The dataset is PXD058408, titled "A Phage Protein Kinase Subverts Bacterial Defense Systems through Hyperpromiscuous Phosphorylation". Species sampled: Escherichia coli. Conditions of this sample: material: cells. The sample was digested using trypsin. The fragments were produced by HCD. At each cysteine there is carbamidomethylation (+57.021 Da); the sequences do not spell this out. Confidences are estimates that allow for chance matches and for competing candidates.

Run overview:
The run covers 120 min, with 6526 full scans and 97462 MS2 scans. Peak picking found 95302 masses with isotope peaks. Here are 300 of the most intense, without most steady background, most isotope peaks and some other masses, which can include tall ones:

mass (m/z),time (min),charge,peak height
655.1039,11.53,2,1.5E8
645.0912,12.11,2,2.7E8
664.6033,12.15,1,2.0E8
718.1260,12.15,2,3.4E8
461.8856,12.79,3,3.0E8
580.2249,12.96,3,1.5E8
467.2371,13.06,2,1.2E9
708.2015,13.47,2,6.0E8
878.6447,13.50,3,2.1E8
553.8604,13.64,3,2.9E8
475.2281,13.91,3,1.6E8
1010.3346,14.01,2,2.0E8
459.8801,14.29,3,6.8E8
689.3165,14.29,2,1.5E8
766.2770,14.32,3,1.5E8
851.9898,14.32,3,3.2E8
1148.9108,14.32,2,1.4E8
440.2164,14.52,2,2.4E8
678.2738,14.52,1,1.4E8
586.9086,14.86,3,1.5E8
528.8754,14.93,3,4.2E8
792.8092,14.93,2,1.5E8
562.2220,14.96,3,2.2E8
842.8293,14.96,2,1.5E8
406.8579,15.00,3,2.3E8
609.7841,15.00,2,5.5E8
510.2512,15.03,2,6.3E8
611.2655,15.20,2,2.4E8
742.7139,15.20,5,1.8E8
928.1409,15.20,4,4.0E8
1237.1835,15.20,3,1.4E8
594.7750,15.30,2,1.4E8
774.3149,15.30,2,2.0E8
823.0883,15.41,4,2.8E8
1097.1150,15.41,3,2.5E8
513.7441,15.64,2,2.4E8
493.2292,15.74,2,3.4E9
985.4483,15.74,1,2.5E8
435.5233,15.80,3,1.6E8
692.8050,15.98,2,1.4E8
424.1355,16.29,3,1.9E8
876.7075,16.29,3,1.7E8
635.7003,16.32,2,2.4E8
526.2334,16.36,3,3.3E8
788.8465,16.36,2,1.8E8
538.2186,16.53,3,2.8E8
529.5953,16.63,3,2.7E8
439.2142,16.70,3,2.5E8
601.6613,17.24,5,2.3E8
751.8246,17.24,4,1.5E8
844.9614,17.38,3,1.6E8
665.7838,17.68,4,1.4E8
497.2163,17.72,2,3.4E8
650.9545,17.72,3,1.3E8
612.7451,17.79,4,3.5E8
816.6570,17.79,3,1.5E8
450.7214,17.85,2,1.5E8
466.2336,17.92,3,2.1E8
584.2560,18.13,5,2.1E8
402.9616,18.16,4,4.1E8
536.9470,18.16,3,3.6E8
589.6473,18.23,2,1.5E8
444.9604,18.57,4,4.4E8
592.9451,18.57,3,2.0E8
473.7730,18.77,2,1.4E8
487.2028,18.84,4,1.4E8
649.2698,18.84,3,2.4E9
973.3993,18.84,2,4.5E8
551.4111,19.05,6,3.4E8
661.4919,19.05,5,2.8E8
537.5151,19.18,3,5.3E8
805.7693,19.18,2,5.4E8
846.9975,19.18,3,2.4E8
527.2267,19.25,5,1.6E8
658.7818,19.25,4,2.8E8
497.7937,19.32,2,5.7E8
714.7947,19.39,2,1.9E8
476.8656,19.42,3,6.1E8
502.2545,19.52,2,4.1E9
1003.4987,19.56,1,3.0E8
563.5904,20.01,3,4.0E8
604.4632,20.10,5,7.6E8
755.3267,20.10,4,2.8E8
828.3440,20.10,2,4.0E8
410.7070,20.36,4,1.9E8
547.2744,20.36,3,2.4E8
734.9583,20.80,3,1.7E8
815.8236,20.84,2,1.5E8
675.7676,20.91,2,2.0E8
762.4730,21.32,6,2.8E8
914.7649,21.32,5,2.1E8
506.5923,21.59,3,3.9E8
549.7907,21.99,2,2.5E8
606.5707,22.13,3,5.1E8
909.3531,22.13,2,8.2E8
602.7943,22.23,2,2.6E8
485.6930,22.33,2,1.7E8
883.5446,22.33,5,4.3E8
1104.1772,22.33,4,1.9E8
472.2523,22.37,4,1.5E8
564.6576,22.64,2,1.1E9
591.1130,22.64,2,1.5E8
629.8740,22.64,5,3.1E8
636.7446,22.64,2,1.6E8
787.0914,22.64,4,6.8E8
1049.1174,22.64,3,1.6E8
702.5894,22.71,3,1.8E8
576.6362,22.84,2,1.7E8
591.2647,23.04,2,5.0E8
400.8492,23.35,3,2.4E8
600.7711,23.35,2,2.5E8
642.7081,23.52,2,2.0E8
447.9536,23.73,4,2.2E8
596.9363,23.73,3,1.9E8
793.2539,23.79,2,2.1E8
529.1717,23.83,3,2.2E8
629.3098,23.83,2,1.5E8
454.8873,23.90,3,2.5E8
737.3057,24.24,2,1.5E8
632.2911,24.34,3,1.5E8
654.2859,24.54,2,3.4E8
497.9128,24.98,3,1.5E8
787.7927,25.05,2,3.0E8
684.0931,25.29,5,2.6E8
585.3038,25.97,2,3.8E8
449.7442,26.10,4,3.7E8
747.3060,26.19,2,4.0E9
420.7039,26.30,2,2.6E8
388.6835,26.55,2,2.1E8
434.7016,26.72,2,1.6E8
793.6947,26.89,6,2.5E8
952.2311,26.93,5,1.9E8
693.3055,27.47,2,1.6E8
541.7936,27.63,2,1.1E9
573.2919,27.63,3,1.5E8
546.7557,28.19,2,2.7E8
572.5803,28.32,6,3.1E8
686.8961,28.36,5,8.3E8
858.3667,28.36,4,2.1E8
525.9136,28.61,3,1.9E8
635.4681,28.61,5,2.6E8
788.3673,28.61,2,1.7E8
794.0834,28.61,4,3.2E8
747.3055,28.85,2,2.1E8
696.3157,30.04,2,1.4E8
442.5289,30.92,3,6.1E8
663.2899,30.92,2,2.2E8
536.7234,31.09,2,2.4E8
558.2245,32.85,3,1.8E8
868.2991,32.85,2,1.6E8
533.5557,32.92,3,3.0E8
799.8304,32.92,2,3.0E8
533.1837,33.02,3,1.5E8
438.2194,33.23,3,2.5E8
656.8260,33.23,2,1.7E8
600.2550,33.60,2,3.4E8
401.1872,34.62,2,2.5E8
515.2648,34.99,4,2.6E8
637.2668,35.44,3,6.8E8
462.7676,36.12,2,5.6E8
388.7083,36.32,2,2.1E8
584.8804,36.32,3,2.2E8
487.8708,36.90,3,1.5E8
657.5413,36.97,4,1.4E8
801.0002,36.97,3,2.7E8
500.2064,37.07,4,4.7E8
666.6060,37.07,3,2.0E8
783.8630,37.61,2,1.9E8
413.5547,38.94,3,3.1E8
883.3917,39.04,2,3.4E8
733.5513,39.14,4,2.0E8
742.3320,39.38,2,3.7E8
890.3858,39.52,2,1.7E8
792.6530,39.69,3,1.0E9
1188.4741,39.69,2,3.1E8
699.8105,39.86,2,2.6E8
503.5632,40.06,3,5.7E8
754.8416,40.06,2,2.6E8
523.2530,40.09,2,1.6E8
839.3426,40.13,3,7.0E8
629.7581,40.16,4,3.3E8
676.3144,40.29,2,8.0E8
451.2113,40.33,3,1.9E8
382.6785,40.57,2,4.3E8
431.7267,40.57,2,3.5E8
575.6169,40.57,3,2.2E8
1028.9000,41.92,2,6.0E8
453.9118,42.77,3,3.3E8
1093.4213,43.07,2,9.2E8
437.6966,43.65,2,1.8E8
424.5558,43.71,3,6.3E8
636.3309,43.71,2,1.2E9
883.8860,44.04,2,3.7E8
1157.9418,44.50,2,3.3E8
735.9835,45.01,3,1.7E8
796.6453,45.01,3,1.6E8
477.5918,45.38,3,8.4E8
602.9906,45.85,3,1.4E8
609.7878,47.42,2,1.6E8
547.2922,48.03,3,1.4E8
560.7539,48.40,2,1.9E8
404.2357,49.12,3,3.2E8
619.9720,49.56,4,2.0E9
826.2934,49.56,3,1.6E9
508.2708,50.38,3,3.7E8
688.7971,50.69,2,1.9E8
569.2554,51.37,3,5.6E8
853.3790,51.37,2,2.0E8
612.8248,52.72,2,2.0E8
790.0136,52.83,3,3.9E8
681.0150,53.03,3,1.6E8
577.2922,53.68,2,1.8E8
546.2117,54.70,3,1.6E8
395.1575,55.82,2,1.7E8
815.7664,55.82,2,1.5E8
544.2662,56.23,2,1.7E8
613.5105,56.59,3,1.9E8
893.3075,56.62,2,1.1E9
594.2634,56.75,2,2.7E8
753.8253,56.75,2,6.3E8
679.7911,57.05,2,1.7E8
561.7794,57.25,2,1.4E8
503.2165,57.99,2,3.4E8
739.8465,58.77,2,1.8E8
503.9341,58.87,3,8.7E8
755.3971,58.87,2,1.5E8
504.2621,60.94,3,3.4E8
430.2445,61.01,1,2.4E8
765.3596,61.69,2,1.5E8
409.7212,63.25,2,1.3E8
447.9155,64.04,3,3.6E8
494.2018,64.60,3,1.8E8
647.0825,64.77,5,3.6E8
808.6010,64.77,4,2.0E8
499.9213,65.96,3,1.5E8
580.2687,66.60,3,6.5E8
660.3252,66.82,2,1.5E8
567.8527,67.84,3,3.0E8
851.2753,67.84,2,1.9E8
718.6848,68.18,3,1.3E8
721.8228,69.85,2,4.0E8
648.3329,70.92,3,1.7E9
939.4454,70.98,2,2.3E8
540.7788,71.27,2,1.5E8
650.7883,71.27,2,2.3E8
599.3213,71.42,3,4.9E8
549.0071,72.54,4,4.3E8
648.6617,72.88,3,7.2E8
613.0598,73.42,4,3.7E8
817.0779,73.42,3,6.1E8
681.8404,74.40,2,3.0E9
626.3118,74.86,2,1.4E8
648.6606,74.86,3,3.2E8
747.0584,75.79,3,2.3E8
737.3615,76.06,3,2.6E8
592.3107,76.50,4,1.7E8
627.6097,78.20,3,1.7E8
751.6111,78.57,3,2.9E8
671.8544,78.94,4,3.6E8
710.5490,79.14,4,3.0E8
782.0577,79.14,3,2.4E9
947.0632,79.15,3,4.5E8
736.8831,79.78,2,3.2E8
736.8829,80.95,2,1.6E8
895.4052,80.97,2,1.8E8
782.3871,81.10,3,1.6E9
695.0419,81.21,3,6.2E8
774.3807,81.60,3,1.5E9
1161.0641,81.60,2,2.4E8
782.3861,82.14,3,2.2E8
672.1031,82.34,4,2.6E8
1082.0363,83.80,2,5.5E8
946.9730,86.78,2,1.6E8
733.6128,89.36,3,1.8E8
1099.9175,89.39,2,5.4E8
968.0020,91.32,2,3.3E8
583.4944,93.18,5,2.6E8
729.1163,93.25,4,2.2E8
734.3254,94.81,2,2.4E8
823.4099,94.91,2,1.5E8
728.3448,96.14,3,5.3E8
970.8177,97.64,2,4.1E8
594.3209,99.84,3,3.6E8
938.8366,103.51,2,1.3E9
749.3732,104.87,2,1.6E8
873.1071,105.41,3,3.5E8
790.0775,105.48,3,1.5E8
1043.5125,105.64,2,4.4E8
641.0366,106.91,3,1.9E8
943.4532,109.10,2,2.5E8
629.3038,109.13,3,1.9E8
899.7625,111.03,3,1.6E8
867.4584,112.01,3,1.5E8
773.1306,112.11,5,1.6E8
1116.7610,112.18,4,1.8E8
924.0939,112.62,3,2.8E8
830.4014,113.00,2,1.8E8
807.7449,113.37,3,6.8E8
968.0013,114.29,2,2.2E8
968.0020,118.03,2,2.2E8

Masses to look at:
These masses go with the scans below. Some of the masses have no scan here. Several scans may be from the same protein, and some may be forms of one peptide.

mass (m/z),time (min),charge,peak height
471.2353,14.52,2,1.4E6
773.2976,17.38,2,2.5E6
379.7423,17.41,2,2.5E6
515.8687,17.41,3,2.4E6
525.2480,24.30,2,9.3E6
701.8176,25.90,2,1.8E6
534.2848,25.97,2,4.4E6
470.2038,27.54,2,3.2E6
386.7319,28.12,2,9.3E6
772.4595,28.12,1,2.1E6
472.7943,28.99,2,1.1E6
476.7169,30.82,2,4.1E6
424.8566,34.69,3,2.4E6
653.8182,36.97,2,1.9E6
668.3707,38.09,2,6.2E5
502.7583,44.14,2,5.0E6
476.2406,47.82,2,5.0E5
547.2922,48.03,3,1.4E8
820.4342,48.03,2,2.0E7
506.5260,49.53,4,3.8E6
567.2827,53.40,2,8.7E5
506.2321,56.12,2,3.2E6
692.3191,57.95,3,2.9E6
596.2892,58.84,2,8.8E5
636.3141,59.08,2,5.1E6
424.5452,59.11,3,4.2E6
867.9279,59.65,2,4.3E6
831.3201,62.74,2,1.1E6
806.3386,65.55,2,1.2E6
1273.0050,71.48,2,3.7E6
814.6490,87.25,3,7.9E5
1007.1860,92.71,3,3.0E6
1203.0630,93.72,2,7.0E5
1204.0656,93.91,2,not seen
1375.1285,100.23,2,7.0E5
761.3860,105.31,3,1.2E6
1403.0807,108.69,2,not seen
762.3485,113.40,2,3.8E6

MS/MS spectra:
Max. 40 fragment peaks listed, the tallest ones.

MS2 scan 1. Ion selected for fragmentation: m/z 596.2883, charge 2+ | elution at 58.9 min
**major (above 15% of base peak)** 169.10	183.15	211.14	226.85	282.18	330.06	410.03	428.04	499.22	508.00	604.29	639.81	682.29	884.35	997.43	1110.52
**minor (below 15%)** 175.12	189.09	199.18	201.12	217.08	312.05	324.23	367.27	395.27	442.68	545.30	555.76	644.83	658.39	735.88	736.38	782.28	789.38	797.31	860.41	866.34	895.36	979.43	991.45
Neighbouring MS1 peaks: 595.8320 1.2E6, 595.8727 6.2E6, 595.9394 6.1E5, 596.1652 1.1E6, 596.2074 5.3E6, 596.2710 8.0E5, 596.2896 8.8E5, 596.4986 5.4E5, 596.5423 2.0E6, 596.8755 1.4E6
Interpretation: VTMAELDDAAR 0.90
Source protein: Periplasmic beta-glucosidase (bglX, P33363)
Peak annotations: y1 175.12 | y7 789.38 | y8 860.41 | y9 991.45 | b2 201.12

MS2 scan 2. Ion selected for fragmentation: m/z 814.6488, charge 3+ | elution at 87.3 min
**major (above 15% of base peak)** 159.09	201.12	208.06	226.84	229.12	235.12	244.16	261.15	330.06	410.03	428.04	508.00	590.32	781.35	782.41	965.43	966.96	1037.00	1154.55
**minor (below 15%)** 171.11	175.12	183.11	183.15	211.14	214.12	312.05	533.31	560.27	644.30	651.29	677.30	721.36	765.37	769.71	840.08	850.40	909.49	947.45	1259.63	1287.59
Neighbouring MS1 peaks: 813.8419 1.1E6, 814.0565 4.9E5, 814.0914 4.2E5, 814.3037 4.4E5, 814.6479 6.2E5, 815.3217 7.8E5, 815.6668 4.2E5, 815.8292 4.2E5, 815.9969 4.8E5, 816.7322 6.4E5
Interpretation: WMYHYCCDNFDEMTDINK 0.90
Source protein: Dual-specificity RNA methyltransferase RlmN (rlmN, Q8XAA4)
Peak annotations: y2 261.15 | y5 590.32 | y6 721.36 | y7 850.40 | y8 965.43 | immonium W 159.09

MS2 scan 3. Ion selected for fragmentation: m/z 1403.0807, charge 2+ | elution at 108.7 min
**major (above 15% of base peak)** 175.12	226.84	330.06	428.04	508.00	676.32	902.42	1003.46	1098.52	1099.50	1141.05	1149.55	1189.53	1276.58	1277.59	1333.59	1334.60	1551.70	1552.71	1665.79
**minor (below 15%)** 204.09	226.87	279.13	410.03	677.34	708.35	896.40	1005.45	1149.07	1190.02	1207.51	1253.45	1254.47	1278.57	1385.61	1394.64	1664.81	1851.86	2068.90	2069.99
Interpretation: DDGTTSCGCWIFAGSWTPEGNQMAR via the M+1 peak 0.90
Source protein: Formate dehydrogenase-O major subunit (fdoG, P32176)
Peak annotations: y1 175.12 | y6 676.32 | y8 902.42 | y9 1003.46 | y10 1189.53 | y11 1276.58 | y12 1333.59 | y14 1551.70 | y15 1664.81 | b11 1253.45 | y11 M+1 1277.59 | y12 M+1 1334.60 | y14 M+1 1552.71

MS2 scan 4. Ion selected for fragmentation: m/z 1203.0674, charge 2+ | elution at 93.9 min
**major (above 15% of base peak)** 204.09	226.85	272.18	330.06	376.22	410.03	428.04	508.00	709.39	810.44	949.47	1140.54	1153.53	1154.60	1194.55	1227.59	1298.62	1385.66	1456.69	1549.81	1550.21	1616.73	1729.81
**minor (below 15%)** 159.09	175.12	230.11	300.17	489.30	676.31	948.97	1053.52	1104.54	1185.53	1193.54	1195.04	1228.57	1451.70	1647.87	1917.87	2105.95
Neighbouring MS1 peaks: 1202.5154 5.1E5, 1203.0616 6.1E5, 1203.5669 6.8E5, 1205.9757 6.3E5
Interpretation: WLSTGMLCASASSNETGYLTQK 0.99
Source protein: Formate dehydrogenase-O major subunit (fdoG, P32176)
Peak annotations: y3 376.22 | y4 489.30 | y6 709.39 | y7 810.44 | y9 1053.52 | y10 1140.54 | y11 1227.59 | y12 1298.62 | y13 1385.66 | y14 1456.69 | y15 1616.73 | y16 1729.81 | y18 1917.87 | y20 2105.95 | b2 300.17 | b6 676.31 | a2 272.18 | precursor-NH3++ 1194.55 | internal TQ 230.11 | immonium W 159.09

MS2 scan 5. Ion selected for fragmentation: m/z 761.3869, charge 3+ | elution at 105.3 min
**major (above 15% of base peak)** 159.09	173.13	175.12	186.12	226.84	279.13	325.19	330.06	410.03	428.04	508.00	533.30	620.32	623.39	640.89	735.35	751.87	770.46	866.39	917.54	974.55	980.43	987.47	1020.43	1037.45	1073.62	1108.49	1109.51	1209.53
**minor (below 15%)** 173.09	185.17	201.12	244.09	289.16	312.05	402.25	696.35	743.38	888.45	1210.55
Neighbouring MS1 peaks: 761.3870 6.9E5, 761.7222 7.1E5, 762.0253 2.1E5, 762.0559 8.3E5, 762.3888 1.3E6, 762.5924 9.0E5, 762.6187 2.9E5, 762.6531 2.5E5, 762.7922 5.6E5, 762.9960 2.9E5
Interpretation: LGKPNLFFGVTAGNMDSMINR 0.99
Source protein: UPF0313 protein YgiQ (ygiQ, Q46861)
Peak annotations: y1 175.12 | y2 289.16 | y3 402.25 | y5 620.32 | y6 735.35 | y7 866.39 | y8 980.43 | y9 1037.45 | y10 1108.49 | y11 1209.53 | b6 623.39 | b7 770.46 | b9 974.55 | b10 1073.62 | y9-NH3 1020.43 | internal TA 173.09 | internal VT-CO 173.13 | internal GK 186.12 | internal VT 201.12 | internal PNL 325.19

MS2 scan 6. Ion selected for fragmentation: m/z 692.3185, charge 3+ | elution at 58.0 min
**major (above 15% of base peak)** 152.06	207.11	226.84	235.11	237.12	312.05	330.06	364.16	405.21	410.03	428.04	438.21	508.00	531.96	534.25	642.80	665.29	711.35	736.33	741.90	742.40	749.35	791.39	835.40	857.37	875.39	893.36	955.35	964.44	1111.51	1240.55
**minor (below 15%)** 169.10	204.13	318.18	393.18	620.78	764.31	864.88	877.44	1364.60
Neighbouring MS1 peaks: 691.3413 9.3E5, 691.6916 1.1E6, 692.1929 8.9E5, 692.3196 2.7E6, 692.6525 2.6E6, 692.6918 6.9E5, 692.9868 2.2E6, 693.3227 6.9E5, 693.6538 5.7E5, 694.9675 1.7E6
Interpretation: YAIPHEPSSEEVAMESNGK 0.99
Source protein: Formate dehydrogenase-O major subunit (fdoG, P32176)
Peak annotations: y2 204.13 | y3 318.18 | y4 405.21 | y5 534.25 | y6 665.29 | y7 736.33 | y8 835.40 | y9 964.44 | y13 1364.60 | b2 235.11 | b6 711.35 | b10 1111.51 | b11 1240.55 | b11++ 620.78 | a2 207.11 | internal PHE 364.16

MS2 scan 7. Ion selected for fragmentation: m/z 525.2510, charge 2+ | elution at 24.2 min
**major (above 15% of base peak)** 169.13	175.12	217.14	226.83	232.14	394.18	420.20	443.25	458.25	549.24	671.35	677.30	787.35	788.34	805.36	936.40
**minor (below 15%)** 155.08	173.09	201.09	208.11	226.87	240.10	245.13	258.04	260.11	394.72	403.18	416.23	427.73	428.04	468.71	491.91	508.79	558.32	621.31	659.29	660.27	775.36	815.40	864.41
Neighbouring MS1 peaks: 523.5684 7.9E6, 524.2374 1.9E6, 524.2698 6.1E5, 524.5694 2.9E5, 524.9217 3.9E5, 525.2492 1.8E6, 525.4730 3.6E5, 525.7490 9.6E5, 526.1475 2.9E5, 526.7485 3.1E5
Interpretation: IMQQEGMGR 0.99
Source protein: Formate dehydrogenase-O major subunit (fdoG, P32176)
Peak annotations: y1 175.12 | y2 232.14 | y4 420.20 | y5 549.24 | y6 677.30 | y7 805.36 | y7++ 403.18 | y8 936.40 | y8++ 468.71 | b2 245.13 | y6-H2O 659.29 | y6-NH3 660.27 | y7-H2O 787.35 | y7-NH3 788.34 | y7-H2O++ 394.18 | a2 217.14 | internal MQ 260.11

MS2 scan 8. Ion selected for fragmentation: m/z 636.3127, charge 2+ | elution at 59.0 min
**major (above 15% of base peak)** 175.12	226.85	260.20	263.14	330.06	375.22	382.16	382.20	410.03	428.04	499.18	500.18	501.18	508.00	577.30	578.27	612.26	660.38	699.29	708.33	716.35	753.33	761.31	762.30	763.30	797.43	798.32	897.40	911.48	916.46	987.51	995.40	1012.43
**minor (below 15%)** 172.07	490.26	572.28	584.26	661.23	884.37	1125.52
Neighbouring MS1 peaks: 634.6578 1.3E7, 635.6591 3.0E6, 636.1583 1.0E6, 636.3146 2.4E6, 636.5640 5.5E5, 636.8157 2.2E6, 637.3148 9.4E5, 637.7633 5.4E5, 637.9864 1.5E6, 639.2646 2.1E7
Interpretation: GAMTNHWVDIK 0.99
Source protein: Formate dehydrogenase-O major subunit (fdoG, P32176) (or a close relative)
Peak annotations: y2 260.20 | y3 375.22 | y5 660.38 | y6 797.43 | y7 911.48 | y9++ 572.28 | b6 612.26 | b8 897.40 | b9 1012.43 | b10 1125.52 | b9-NH3 995.40 | a6 584.26

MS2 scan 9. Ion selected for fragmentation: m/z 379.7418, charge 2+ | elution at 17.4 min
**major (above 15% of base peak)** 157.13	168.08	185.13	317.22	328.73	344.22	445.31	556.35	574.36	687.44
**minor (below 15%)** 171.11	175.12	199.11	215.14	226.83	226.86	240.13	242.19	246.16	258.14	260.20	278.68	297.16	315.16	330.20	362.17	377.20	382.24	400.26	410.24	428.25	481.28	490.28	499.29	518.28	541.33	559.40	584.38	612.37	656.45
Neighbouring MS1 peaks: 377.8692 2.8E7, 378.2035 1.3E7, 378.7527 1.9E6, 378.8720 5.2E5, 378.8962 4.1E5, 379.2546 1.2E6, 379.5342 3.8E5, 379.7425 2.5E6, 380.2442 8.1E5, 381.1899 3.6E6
Interpretation: ALEKGIK 0.99
Source protein: Large ribosomal subunit protein uL18 (rplR, P0C020)
Peak annotations: y2 260.20 | y3 317.22 | y4 445.31 | y5 574.36 | y6 687.44 | y6++ 344.22 | b2 185.13 | b5 499.29 | b6 612.37 | y2-H2O 242.19 | y5-H2O 556.35 | y5-H2O++ 278.68 | b5-H2O 481.28 | a2 157.13 | a6 584.38 | internal GI 171.11 | internal EK-H2O 240.13 | internal EK 258.14 | internal EKG-H2O 297.16 | internal EKG 315.16

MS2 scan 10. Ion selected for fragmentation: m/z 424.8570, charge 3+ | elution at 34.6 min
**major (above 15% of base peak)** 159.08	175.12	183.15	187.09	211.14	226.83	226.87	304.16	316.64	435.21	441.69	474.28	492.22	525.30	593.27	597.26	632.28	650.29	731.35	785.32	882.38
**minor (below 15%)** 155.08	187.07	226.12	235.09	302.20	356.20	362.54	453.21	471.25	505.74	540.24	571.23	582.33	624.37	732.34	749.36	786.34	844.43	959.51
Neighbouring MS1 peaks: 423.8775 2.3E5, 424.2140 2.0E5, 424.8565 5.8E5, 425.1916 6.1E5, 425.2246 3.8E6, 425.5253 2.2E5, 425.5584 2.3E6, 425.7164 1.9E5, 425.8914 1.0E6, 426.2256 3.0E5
Interpretation: MMKPGMGSYDR 0.99
Source protein: UPF0313 protein YgiQ (ygiQ, Q46861)
Peak annotations: y1 175.12 | y3 453.21 | y4 540.24 | y5 597.26 | y7 785.32 | y8 882.38 | y8++ 441.69 | y9++ 505.74 | b3-H2O++ 187.09 | a2 235.09

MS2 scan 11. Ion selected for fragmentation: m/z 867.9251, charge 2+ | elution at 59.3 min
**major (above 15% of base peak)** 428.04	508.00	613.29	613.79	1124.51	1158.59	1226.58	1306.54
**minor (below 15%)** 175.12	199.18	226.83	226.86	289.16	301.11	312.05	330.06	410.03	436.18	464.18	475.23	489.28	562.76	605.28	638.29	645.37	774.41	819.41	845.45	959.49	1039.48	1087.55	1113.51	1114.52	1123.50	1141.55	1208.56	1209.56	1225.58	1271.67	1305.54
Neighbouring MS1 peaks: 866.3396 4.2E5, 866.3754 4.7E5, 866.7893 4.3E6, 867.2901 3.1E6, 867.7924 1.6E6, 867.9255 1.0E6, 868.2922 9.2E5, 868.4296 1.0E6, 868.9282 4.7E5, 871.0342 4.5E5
Interpretation: DANYIAQNAEGVTVNR 0.99
Source protein: Formate dehydrogenase-O major subunit (fdoG, P32176)
Peak annotations: y1 175.12 | y2 289.16 | y4 489.28 | y6 645.37 | y7 774.41 | y8 845.45 | y9 959.49 | y10 1087.55 | y11 1158.59 | y12 1271.67 | b3 301.11 | b4 464.18 | y11-NH3 1141.55 | a4 436.18

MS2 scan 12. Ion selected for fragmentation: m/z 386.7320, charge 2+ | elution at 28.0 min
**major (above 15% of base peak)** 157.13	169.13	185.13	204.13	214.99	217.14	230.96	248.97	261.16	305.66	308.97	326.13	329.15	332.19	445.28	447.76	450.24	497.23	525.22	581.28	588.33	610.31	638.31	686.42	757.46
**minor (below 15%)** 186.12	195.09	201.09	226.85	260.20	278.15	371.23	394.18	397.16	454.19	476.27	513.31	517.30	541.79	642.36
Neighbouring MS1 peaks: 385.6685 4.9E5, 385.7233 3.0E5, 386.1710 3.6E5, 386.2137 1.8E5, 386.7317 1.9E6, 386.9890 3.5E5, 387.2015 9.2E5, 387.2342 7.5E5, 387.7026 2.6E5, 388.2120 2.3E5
Interpretation: AIAEQLK 0.85
Source protein: Large ribosomal subunit protein uL18 (rplR, P0C020)
Peak annotations: y2 260.20 | y4 517.30 | y5 588.33 | b2 185.13 | y3-NH3 371.23 | a2 157.13 | internal AEQ 329.15

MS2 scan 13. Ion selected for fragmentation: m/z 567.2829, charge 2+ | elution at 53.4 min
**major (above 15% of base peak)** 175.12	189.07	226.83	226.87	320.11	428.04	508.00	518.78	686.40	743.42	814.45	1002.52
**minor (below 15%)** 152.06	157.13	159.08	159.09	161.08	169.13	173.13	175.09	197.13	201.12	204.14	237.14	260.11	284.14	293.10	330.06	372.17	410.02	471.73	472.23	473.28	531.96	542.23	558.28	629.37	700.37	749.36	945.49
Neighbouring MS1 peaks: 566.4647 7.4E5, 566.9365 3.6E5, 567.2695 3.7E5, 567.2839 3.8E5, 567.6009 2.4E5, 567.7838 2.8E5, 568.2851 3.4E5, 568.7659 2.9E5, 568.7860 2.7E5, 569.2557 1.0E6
Interpretation: MGMAGGGVNALR 0.99
Source protein: Formate dehydrogenase-O major subunit (fdoG, P32176) (or a close relative)
Peak annotations: y1 175.12 | y4 473.28 | y6 629.37 | y7 686.40 | y8 743.42 | y9 814.45 | y10 945.49 | y11 1002.52 | b2 189.07 | b3 320.11 | a2 161.08 | precursor-H2O++ 558.28

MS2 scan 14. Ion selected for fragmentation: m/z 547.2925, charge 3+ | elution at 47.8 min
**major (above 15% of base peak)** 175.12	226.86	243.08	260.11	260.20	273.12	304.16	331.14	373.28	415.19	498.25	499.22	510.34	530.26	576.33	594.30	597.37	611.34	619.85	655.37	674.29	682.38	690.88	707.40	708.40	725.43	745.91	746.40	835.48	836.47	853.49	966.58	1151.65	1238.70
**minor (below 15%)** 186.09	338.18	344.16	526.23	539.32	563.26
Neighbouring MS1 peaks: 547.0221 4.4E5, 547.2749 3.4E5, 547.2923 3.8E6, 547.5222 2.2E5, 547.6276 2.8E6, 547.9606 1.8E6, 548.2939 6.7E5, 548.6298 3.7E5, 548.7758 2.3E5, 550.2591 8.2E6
Interpretation: MQAASGQLQQSHLLK 0.99
Source protein: Large ribosomal subunit protein uL29 (rpmC, P0A7M8)
Peak annotations: y2 260.20 | y3 373.28 | y4 510.34 | y5 597.37 | y6 725.43 | y7 853.49 | y8 966.58 | y10 1151.65 | y10++ 576.33 | y11 1238.70 | y11++ 619.85 | y12++ 655.37 | y13++ 690.88 | b2 260.11 | b3 331.14 | y6-NH3 708.40 | y7-H2O 835.48 | y7-NH3 836.47 | y11-NH3++ 611.34 | y14-H2O++ 745.91 | y14-NH3++ 746.40 | b2-NH3 243.08 | internal GQ 186.09 | internal SGQ 273.12 | internal SHL 338.18 | internal QQS 344.16

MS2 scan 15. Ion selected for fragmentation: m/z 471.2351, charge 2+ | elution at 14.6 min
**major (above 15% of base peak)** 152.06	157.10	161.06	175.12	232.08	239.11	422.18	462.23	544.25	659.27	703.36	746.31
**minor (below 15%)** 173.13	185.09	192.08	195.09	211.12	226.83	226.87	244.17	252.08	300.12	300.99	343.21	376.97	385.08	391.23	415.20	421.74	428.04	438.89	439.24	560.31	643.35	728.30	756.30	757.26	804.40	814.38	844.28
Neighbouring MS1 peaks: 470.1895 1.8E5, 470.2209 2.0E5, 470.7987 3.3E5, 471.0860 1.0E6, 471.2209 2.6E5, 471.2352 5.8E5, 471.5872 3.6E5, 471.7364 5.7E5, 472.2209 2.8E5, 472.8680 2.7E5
Interpretation: HTPMATQR 0.90
Source protein: UPF0313 protein YgiQ (ygiQ, Q46861)
Peak annotations: y1 175.12 | y6 703.36 | y7 804.40 | b2 239.11 | a2 211.12 | precursor-H2O++ 462.23

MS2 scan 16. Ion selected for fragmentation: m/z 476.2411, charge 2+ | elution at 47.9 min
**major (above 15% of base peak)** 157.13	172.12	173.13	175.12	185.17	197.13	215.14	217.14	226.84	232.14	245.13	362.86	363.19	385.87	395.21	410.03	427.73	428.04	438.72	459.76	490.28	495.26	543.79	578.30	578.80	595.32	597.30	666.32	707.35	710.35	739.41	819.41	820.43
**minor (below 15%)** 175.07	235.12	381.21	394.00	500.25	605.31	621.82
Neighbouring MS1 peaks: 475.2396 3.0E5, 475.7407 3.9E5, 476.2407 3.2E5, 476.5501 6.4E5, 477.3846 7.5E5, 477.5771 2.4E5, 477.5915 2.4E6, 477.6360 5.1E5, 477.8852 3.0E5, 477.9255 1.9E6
Interpretation: MLEAQGFR 0.98
Source protein: UPF0313 protein YgiQ (ygiQ, Q46861)
Peak annotations: y1 175.12 | y5 578.30 | y6 707.35 | y7 820.43 | b2 245.13 | a2 217.14

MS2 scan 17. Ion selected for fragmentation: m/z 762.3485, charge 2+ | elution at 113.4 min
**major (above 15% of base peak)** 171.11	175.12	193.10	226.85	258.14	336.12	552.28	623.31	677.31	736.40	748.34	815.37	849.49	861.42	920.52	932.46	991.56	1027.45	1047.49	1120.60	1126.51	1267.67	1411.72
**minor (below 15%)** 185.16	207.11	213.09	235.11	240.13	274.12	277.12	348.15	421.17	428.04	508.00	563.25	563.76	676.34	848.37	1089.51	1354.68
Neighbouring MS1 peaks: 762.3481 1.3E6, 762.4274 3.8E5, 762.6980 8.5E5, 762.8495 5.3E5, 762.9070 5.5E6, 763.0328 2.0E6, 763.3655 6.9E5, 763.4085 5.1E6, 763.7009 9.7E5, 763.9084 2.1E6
Interpretation: GYDVLQYFEMMK 0.90
Source protein: Formate dehydrogenase-O major subunit (fdoG, P32176)
Peak annotations: y6 848.37 | y8 1089.51 | b3 336.12 | b6 676.34 | a2 193.10
Probably mixed in: IGSFEAALLAYVDR, 2+, precursor 762.91. Ions: b2 171.11 | y1 175.12 | b3 258.14 | y4 552.28 | y5 623.31 | y6 736.40 | y7 849.49 | y8 920.52 | y9 991.56 | y10 1120.60 | y11 1267.67 | y13 1411.72

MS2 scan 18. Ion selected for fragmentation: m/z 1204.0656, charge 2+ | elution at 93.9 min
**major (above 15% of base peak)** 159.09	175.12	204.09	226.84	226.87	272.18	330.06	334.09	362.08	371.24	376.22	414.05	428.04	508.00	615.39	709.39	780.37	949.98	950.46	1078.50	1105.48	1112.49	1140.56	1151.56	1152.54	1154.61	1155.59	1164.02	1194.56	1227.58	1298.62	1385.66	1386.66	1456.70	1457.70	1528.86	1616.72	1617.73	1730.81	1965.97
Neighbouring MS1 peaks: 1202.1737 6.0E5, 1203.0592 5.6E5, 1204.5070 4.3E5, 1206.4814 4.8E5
Interpretation: WLSTGMLCASASSNETGYLTQK via the M+2 peak 0.90
Source protein: Formate dehydrogenase-O major subunit (fdoG, P32176)
Peak annotations: y3 376.22 | y6 709.39 | y10 1140.56 | y11 1227.58 | y12 1298.62 | y13 1385.66 | y14 1456.70 | y15 1616.72 | a2 272.18 | precursor-NH3++ 1194.56 | immonium W 159.09 | y13 M+1 1386.66 | y14 M+1 1457.70 | y15 M+1 1617.73

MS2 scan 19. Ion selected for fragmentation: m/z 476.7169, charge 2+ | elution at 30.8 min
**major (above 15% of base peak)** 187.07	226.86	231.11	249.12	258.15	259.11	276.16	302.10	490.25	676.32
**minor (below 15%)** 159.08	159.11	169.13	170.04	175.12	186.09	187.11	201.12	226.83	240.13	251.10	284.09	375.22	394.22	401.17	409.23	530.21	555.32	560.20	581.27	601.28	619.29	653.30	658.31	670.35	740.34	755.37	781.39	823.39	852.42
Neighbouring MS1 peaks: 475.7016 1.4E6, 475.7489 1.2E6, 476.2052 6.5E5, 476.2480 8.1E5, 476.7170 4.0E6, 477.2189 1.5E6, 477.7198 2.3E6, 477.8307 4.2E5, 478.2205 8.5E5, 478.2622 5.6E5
Interpretation: EFGEDVEK 0.99
Source protein: Ubiquinone biosynthesis accessory factor UbiK (ubiK, Q46868)
Peak annotations: y2 276.16 | y3 375.22 | y4 490.25 | y5 619.29 | y6 676.32 | y7 823.39 | y2-H2O 258.15 | y5-H2O 601.28 | y6-H2O 658.31 | b2-H2O 259.11 | b5-H2O 560.20 | a2 249.12 | internal GE-CO 159.08 | internal GE 187.07 | internal GED-H2O 284.09 | internal GED 302.10 | internal GEDV 401.17

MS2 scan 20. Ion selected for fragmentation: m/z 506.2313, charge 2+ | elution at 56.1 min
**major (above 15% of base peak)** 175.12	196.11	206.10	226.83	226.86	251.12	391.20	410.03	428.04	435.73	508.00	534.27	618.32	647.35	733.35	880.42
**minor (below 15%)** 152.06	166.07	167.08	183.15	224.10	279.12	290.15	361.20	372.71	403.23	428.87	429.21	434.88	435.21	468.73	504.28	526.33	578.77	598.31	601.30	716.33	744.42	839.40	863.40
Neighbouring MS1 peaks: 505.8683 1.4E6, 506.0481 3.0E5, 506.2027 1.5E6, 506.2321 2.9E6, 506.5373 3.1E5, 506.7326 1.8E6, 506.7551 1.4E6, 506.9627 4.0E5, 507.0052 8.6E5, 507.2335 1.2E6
Interpretation: MFDNLTDR 0.99
Source protein: Signal recognition particle protein (ffh, P0AGD9)
Peak annotations: y1 175.12 | y2 290.15 | y3 391.20 | y4 504.28 | y5 618.32 | y6 733.35 | y7 880.42 | b2 279.12 | y5-NH3 601.30 | y6-NH3 716.33 | y7-NH3 863.40 | a2 251.12

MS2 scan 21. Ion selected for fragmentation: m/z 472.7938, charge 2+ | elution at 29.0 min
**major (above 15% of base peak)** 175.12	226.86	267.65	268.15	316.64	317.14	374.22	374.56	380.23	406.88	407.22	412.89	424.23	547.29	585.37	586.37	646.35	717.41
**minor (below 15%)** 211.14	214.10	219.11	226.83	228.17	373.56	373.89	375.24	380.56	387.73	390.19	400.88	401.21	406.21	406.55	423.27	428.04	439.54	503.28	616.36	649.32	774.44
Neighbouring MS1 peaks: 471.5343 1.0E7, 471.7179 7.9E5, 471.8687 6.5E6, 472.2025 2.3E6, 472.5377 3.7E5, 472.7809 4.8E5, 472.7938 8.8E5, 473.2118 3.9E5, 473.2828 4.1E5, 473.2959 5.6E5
Interpretation: VKTLLNEK 0.90
Source protein: Large ribosomal subunit protein uL29 (rpmC, P0A7M8)
Peak annotations: y3 390.19 | y4 503.28 | y5 616.36 | y6 717.41 | b2 228.17 | b2-NH3 211.14

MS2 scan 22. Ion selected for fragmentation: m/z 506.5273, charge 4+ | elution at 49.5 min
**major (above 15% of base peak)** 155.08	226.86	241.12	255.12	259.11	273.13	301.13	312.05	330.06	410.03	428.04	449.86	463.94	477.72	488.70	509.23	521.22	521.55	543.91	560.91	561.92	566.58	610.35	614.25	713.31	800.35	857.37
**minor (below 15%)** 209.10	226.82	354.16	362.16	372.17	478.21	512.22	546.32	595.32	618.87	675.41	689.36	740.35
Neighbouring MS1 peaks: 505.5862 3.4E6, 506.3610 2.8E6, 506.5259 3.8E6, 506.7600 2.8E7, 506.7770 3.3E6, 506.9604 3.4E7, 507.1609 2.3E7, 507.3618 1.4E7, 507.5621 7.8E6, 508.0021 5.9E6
Interpretation: MQAASGQLQQSHLLKQVR 0.60
Source protein: Large ribosomal subunit protein uL29 (rpmC, P0A7M8), if the peptide is right
Peak annotations: y10++ 618.87 | y11++ 675.41 | y9-NH3++ 546.32 | y10-NH3++ 610.35

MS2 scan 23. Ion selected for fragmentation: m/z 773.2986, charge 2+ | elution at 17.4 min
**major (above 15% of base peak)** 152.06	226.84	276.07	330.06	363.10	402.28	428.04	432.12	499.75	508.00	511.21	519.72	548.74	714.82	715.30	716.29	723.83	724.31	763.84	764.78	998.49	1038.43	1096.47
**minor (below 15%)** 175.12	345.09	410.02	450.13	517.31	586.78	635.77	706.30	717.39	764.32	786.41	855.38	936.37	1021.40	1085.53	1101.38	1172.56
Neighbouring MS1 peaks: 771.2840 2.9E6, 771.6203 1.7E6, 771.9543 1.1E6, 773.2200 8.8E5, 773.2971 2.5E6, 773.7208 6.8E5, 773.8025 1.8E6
Interpretation: CDSSPDS(ph)AEDVRK 0.99
Source protein: Alpha-2-HS-glycoprotein (AHSG, P12763, Bos taurus), a common contaminant
Peak annotations: y3 402.28 | y4 517.31 | y6 717.39 | y9 1096.47 | y9++ 548.74 | y11++ 635.77 | b2 276.07 | b3 363.10 | b4 450.13 | y7-H3PO4 786.41 | y9-H3PO4 998.49 | y9-H3PO4++ 499.75 | y10-H3PO4 1085.53 | y11-H3PO4 1172.56 | y11-H3PO4++ 586.78 | b3-H2O 345.09 | b4-H2O 432.12 | precursor-H3PO4++ 724.31 | precursor-NH3++ 764.78

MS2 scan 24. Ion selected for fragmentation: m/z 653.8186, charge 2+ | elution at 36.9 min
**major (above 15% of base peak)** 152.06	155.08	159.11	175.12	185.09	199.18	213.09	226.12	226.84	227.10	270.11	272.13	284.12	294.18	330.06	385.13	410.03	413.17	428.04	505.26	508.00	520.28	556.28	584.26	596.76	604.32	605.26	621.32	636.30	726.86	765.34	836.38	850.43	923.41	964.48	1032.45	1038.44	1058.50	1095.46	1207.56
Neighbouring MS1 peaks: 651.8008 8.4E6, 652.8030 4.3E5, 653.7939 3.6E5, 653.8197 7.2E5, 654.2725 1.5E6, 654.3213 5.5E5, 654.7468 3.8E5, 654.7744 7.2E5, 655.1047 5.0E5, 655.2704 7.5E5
Interpretation: VGDANTQTPEFK 0.90
Source protein: Formate dehydrogenase-O major subunit (fdoG, P32176)
Peak annotations: y2 294.18 | y4 520.28 | y5 621.32 | y7 850.43 | y8 964.48 | y11 1207.56 | b3 272.13

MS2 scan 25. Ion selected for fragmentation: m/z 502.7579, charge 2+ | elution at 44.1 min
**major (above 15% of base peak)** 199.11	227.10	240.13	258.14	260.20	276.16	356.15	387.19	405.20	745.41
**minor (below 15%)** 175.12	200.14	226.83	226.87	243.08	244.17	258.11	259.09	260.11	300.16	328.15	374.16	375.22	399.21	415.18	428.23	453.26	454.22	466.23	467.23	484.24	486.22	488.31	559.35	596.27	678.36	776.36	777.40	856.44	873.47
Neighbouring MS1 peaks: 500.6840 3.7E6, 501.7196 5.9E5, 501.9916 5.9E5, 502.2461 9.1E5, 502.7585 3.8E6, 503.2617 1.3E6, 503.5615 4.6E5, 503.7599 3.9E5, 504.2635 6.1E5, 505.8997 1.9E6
Interpretation: MQGEAIDIK 0.99
Source protein: Dual-specificity RNA methyltransferase RlmN (rlmN, Q8XAA4)
Peak annotations: y2 260.20 | y3 375.22 | y4 488.31 | y5 559.35 | y7 745.41 | y8 873.47 | b2 260.11 | y8-NH3 856.44 | y8-H2O++ 428.23 | b2-NH3 243.08

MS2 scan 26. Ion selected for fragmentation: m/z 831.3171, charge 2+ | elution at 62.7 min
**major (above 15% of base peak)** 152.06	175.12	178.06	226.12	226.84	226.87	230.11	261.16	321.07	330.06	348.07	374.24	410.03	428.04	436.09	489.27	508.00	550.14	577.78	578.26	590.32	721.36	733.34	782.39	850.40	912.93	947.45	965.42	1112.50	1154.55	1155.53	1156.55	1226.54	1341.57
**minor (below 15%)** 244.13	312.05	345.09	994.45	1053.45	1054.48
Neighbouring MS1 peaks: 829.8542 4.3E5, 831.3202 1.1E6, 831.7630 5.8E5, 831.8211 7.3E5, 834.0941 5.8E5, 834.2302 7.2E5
Relative to scan 2, this peptide measures about 780.30 Da lighter. Recurring here: scan 2's y2, y5, y6, y7 and y8.
Interpretation: CCDNFDEMTDINK 0.99
Source protein: Dual-specificity RNA methyltransferase RlmN (rlmN, Q8XAA4)
Peak annotations: y2 261.16 | y3 374.24 | y4 489.27 | y5 590.32 | y6 721.36 | y7 850.40 | y8 965.42 | y9 1112.50 | y10 1226.54 | y11 1341.57 | b2 321.07 | b3 436.09 | b4 550.14 | y2-NH3 244.13

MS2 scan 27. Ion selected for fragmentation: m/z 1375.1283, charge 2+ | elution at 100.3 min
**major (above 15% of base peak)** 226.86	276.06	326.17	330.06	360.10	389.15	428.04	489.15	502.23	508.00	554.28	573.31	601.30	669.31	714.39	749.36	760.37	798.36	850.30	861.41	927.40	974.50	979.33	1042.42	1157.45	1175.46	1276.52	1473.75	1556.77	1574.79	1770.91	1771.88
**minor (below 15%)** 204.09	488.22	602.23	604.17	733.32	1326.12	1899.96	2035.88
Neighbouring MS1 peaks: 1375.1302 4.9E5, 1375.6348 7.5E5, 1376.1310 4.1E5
Interpretation: CDLLVIKPDQYQTPVELDDEEDD 0.90
Source protein: Universal stress protein E (uspE, P0AAC2)
Peak annotations: y7 850.30 | y8 979.33 | y10 1175.46 | y11 1276.52 | y17 2035.88 | b2 276.06 | b3 389.15 | b4 502.23 | b5 601.30 | b6 714.39 | b12 1473.75 | b13 1574.79 | b15 1770.91 | b16 1899.96 | y3-H2O 360.10 | y4-H2O 489.15 | y5-H2O 604.17 | y10-H2O 1157.45 | b13-H2O 1556.77 | a5 573.31 | internal PVE 326.17 | internal PVELDD 669.31 | internal PDQYQT 733.32

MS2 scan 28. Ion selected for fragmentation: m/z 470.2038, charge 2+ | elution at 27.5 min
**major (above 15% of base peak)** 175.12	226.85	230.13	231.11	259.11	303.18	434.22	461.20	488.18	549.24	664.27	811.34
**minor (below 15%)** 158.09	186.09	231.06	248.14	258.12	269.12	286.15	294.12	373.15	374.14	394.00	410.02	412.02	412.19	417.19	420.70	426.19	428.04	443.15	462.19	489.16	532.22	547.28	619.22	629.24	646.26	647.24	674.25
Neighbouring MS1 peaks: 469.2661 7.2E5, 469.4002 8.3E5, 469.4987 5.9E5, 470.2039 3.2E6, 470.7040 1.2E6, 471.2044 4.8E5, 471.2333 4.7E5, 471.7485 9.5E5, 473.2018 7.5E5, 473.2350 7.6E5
Interpretation: QFDDMQR 0.99
Source protein: Signal recognition particle protein (ffh, P0AGD9)
Peak annotations: y1 175.12 | y2 303.18 | y3 434.22 | y4 549.24 | y5 664.27 | y6 811.34 | y1-NH3 158.09 | y2-NH3 286.15 | y3-NH3 417.19 | y4-NH3 532.22 | y5-H2O 646.26 | y5-NH3 647.24 | b2-H2O 258.12 | b2-NH3 259.11 | b3-H2O 373.15 | b3-NH3 374.14 | b4-H2O 488.18 | b4-NH3 489.16 | b5-H2O 619.22 | a2 248.14 | precursor-H2O++ 461.20 | internal DD 231.06

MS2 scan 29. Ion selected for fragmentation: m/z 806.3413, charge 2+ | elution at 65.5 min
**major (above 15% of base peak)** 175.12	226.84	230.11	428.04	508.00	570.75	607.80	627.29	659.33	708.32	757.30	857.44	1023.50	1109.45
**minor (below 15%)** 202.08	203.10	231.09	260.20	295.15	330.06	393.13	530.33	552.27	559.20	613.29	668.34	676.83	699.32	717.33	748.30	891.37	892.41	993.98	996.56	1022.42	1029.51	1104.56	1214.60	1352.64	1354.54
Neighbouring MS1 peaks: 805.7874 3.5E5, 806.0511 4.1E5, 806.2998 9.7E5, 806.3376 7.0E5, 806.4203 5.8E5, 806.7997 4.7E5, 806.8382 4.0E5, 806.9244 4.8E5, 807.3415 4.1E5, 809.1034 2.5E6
Interpretation: SGINMSMSDEYYSK 0.90
Source protein: Periplasmic beta-glucosidase (bglX, P33363)
Peak annotations: y7 891.37 | y8 1022.42 | y9 1109.45 | y11 1354.54

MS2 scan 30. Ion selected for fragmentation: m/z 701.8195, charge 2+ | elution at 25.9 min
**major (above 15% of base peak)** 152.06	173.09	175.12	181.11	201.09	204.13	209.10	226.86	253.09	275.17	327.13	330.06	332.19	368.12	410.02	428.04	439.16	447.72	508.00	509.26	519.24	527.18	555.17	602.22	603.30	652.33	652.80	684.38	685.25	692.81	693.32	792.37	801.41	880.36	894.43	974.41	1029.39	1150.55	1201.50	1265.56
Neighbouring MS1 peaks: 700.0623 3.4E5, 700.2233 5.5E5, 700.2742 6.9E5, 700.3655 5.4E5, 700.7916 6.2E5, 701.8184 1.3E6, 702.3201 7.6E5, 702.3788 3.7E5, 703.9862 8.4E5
Interpretation: HDDAYTPDNVAGK 0.99
Source protein: UPF0313 protein YgiQ (ygiQ, Q46861)
Peak annotations: y2 204.13 | y3 275.17 | y6 603.30 | y8 801.41 | y12 1265.56 | b2 253.09 | b3 368.12 | b4 439.16 | b5 602.22 | b9 1029.39 | y10-H2O++ 509.26 | precursor-H2O++ 692.81 | internal PDN 327.13

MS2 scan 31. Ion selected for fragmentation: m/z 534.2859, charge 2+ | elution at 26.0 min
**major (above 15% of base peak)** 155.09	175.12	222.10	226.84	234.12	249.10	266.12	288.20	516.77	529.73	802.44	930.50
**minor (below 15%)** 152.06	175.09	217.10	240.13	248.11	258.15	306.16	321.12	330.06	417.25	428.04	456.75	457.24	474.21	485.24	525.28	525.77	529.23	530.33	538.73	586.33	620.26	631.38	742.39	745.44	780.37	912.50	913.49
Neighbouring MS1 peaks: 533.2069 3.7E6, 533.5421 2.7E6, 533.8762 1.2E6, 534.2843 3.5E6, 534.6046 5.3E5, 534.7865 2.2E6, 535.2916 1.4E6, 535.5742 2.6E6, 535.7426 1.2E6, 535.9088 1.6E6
Interpretation: HQGNTIEIR 0.99
Source protein: D-ribose pyranase (rbsD, Q8XAW8)
Peak annotations: y1 175.12 | y2 288.20 | y3 417.25 | y4 530.33 | y5 631.38 | y7 802.44 | y8 930.50 | b2 266.12 | b7 780.37 | y8-H2O 912.50 | y8-NH3 913.49 | y8-H2O++ 456.75 | y8-NH3++ 457.24 | b2-H2O 248.11 | b2-NH3 249.10 | precursor-H2O++ 525.28 | precursor-NH3++ 525.77

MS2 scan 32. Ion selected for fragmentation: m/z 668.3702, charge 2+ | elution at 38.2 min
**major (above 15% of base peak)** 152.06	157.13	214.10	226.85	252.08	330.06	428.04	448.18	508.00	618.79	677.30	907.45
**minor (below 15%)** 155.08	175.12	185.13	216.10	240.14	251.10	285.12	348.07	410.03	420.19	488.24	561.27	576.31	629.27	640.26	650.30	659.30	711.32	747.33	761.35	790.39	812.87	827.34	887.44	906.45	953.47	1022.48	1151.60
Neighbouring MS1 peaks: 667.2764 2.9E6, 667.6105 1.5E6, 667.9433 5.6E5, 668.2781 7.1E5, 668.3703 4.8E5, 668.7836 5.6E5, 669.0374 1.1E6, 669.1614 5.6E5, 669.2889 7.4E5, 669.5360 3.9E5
Interpretation: AIAEQLKYTGNK 0.60
Source protein: Large ribosomal subunit protein uL18 (rplR, P0C020), if the peptide is right
Peak annotations: y10 1151.60 | y10++ 576.31 | b2 185.13 | a2 157.13

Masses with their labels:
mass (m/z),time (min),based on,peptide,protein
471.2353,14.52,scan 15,HTPMATQR,ygiQ
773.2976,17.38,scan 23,CDSSPDS(ph)AEDVRK,"AHSG of Bos taurus, a contaminant"
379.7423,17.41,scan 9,ALEKGIK,rplR
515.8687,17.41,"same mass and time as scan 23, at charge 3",CDSSPDS(ph)AEDVRK,"AHSG of Bos taurus, a contaminant"
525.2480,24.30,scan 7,IMQQEGMGR,fdoG
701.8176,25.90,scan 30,HDDAYTPDNVAGK,ygiQ
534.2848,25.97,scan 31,HQGNTIEIR,rbsD
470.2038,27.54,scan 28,QFDDMQR,ffh
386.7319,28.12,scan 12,AIAEQLK,rplR
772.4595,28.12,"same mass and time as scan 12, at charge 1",AIAEQLK,rplR
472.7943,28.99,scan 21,VKTLLNEK,rpmC
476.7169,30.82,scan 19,EFGEDVEK,ubiK
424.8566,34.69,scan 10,MMKPGMGSYDR,ygiQ
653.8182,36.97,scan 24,VGDANTQTPEFK,fdoG
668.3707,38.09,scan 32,AIAEQLKYTGNK (uncertain),"rplR, if the peptide is right"
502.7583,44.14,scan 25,MQGEAIDIK,rlmN
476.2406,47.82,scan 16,MLEAQGFR,ygiQ
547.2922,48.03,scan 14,MQAASGQLQQSHLLK,rpmC
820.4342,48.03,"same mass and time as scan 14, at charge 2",MQAASGQLQQSHLLK,rpmC
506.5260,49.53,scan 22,MQAASGQLQQSHLLKQVR (uncertain),"rpmC, if the peptide is right"
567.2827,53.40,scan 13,MGMAGGGVNALR,fdoG (or a close relative)
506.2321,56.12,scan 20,MFDNLTDR,ffh
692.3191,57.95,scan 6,YAIPHEPSSEEVAMESNGK,fdoG
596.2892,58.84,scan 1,VTMAELDDAAR,bglX
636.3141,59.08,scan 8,GAMTNHWVDIK,fdoG (or a close relative)
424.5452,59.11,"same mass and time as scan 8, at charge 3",GAMTNHWVDIK,fdoG (or a close relative)
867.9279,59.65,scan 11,DANYIAQNAEGVTVNR,fdoG
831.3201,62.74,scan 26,CCDNFDEMTDINK,rlmN
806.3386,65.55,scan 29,SGINMSMSDEYYSK,bglX
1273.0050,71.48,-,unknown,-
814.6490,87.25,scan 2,WMYHYCCDNFDEMTDINK,rlmN
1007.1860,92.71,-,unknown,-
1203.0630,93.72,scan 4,WLSTGMLCASASSNETGYLTQK,fdoG
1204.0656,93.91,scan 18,WLSTGMLCASASSNETGYLTQK via the M+2 peak,fdoG
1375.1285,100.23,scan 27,CDLLVIKPDQYQTPVELDDEEDD,uspE
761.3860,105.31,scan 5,LGKPNLFFGVTAGNMDSMINR,ygiQ
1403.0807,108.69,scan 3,DDGTTSCGCWIFAGSWTPEGNQMAR via the M+1 peak,fdoG
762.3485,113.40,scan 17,GYDVLQYFEMMK,fdoG

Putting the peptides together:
- Scans 1 and 29: 2 peptides of Periplasmic beta-glucosidase (bglX, P33363). These scans cover residues 313-326 and 337-347 of its 765 residues.
- Scans 2, 25 and 26: 3 peptides of Dual-specificity RNA methyltransferase RlmN (rlmN, Q8XAA4). These scans cover residues 48-65 and 374-382 of its 384 residues.
- Scans 3, 4, 6, 7, 8, 11, 13, 17, 18 and 24: 9 peptides of Formate dehydrogenase-O major subunit (fdoG, P32176). These scans cover residues 142-179, 211-221, 435-446, 534-545, 682-700, 729-753, 827-835 and 996-1007 of its 1016 residues. 2 of the peptides could also come from a close relative.
- Scans 5, 10, 15, 16 and 30: 5 peptides of UPF0313 protein YgiQ (ygiQ, Q46861). These scans cover residues 69-76, 94-114, 123-135, 535-545 and 701-708 of its 739 residues.
- Scans 9 and 12: 2 peptides of Large ribosomal subunit protein uL18 (rplR, P0C020). These scans cover residues 57-63 and 82-88 of its 117 residues. Scan 32 may belong here too.
- Scans 14 and 21: 2 peptides of Large ribosomal subunit protein uL29 (rpmC, P0A7M8). These scans cover residues 30-44 and 53-60 of its 63 residues. Scan 22 may belong here too.
- Scans 20 and 28: 2 peptides of Signal recognition particle protein (ffh, P0AGD9). These scans cover residues 1-8 and 419-425 of its 453 residues.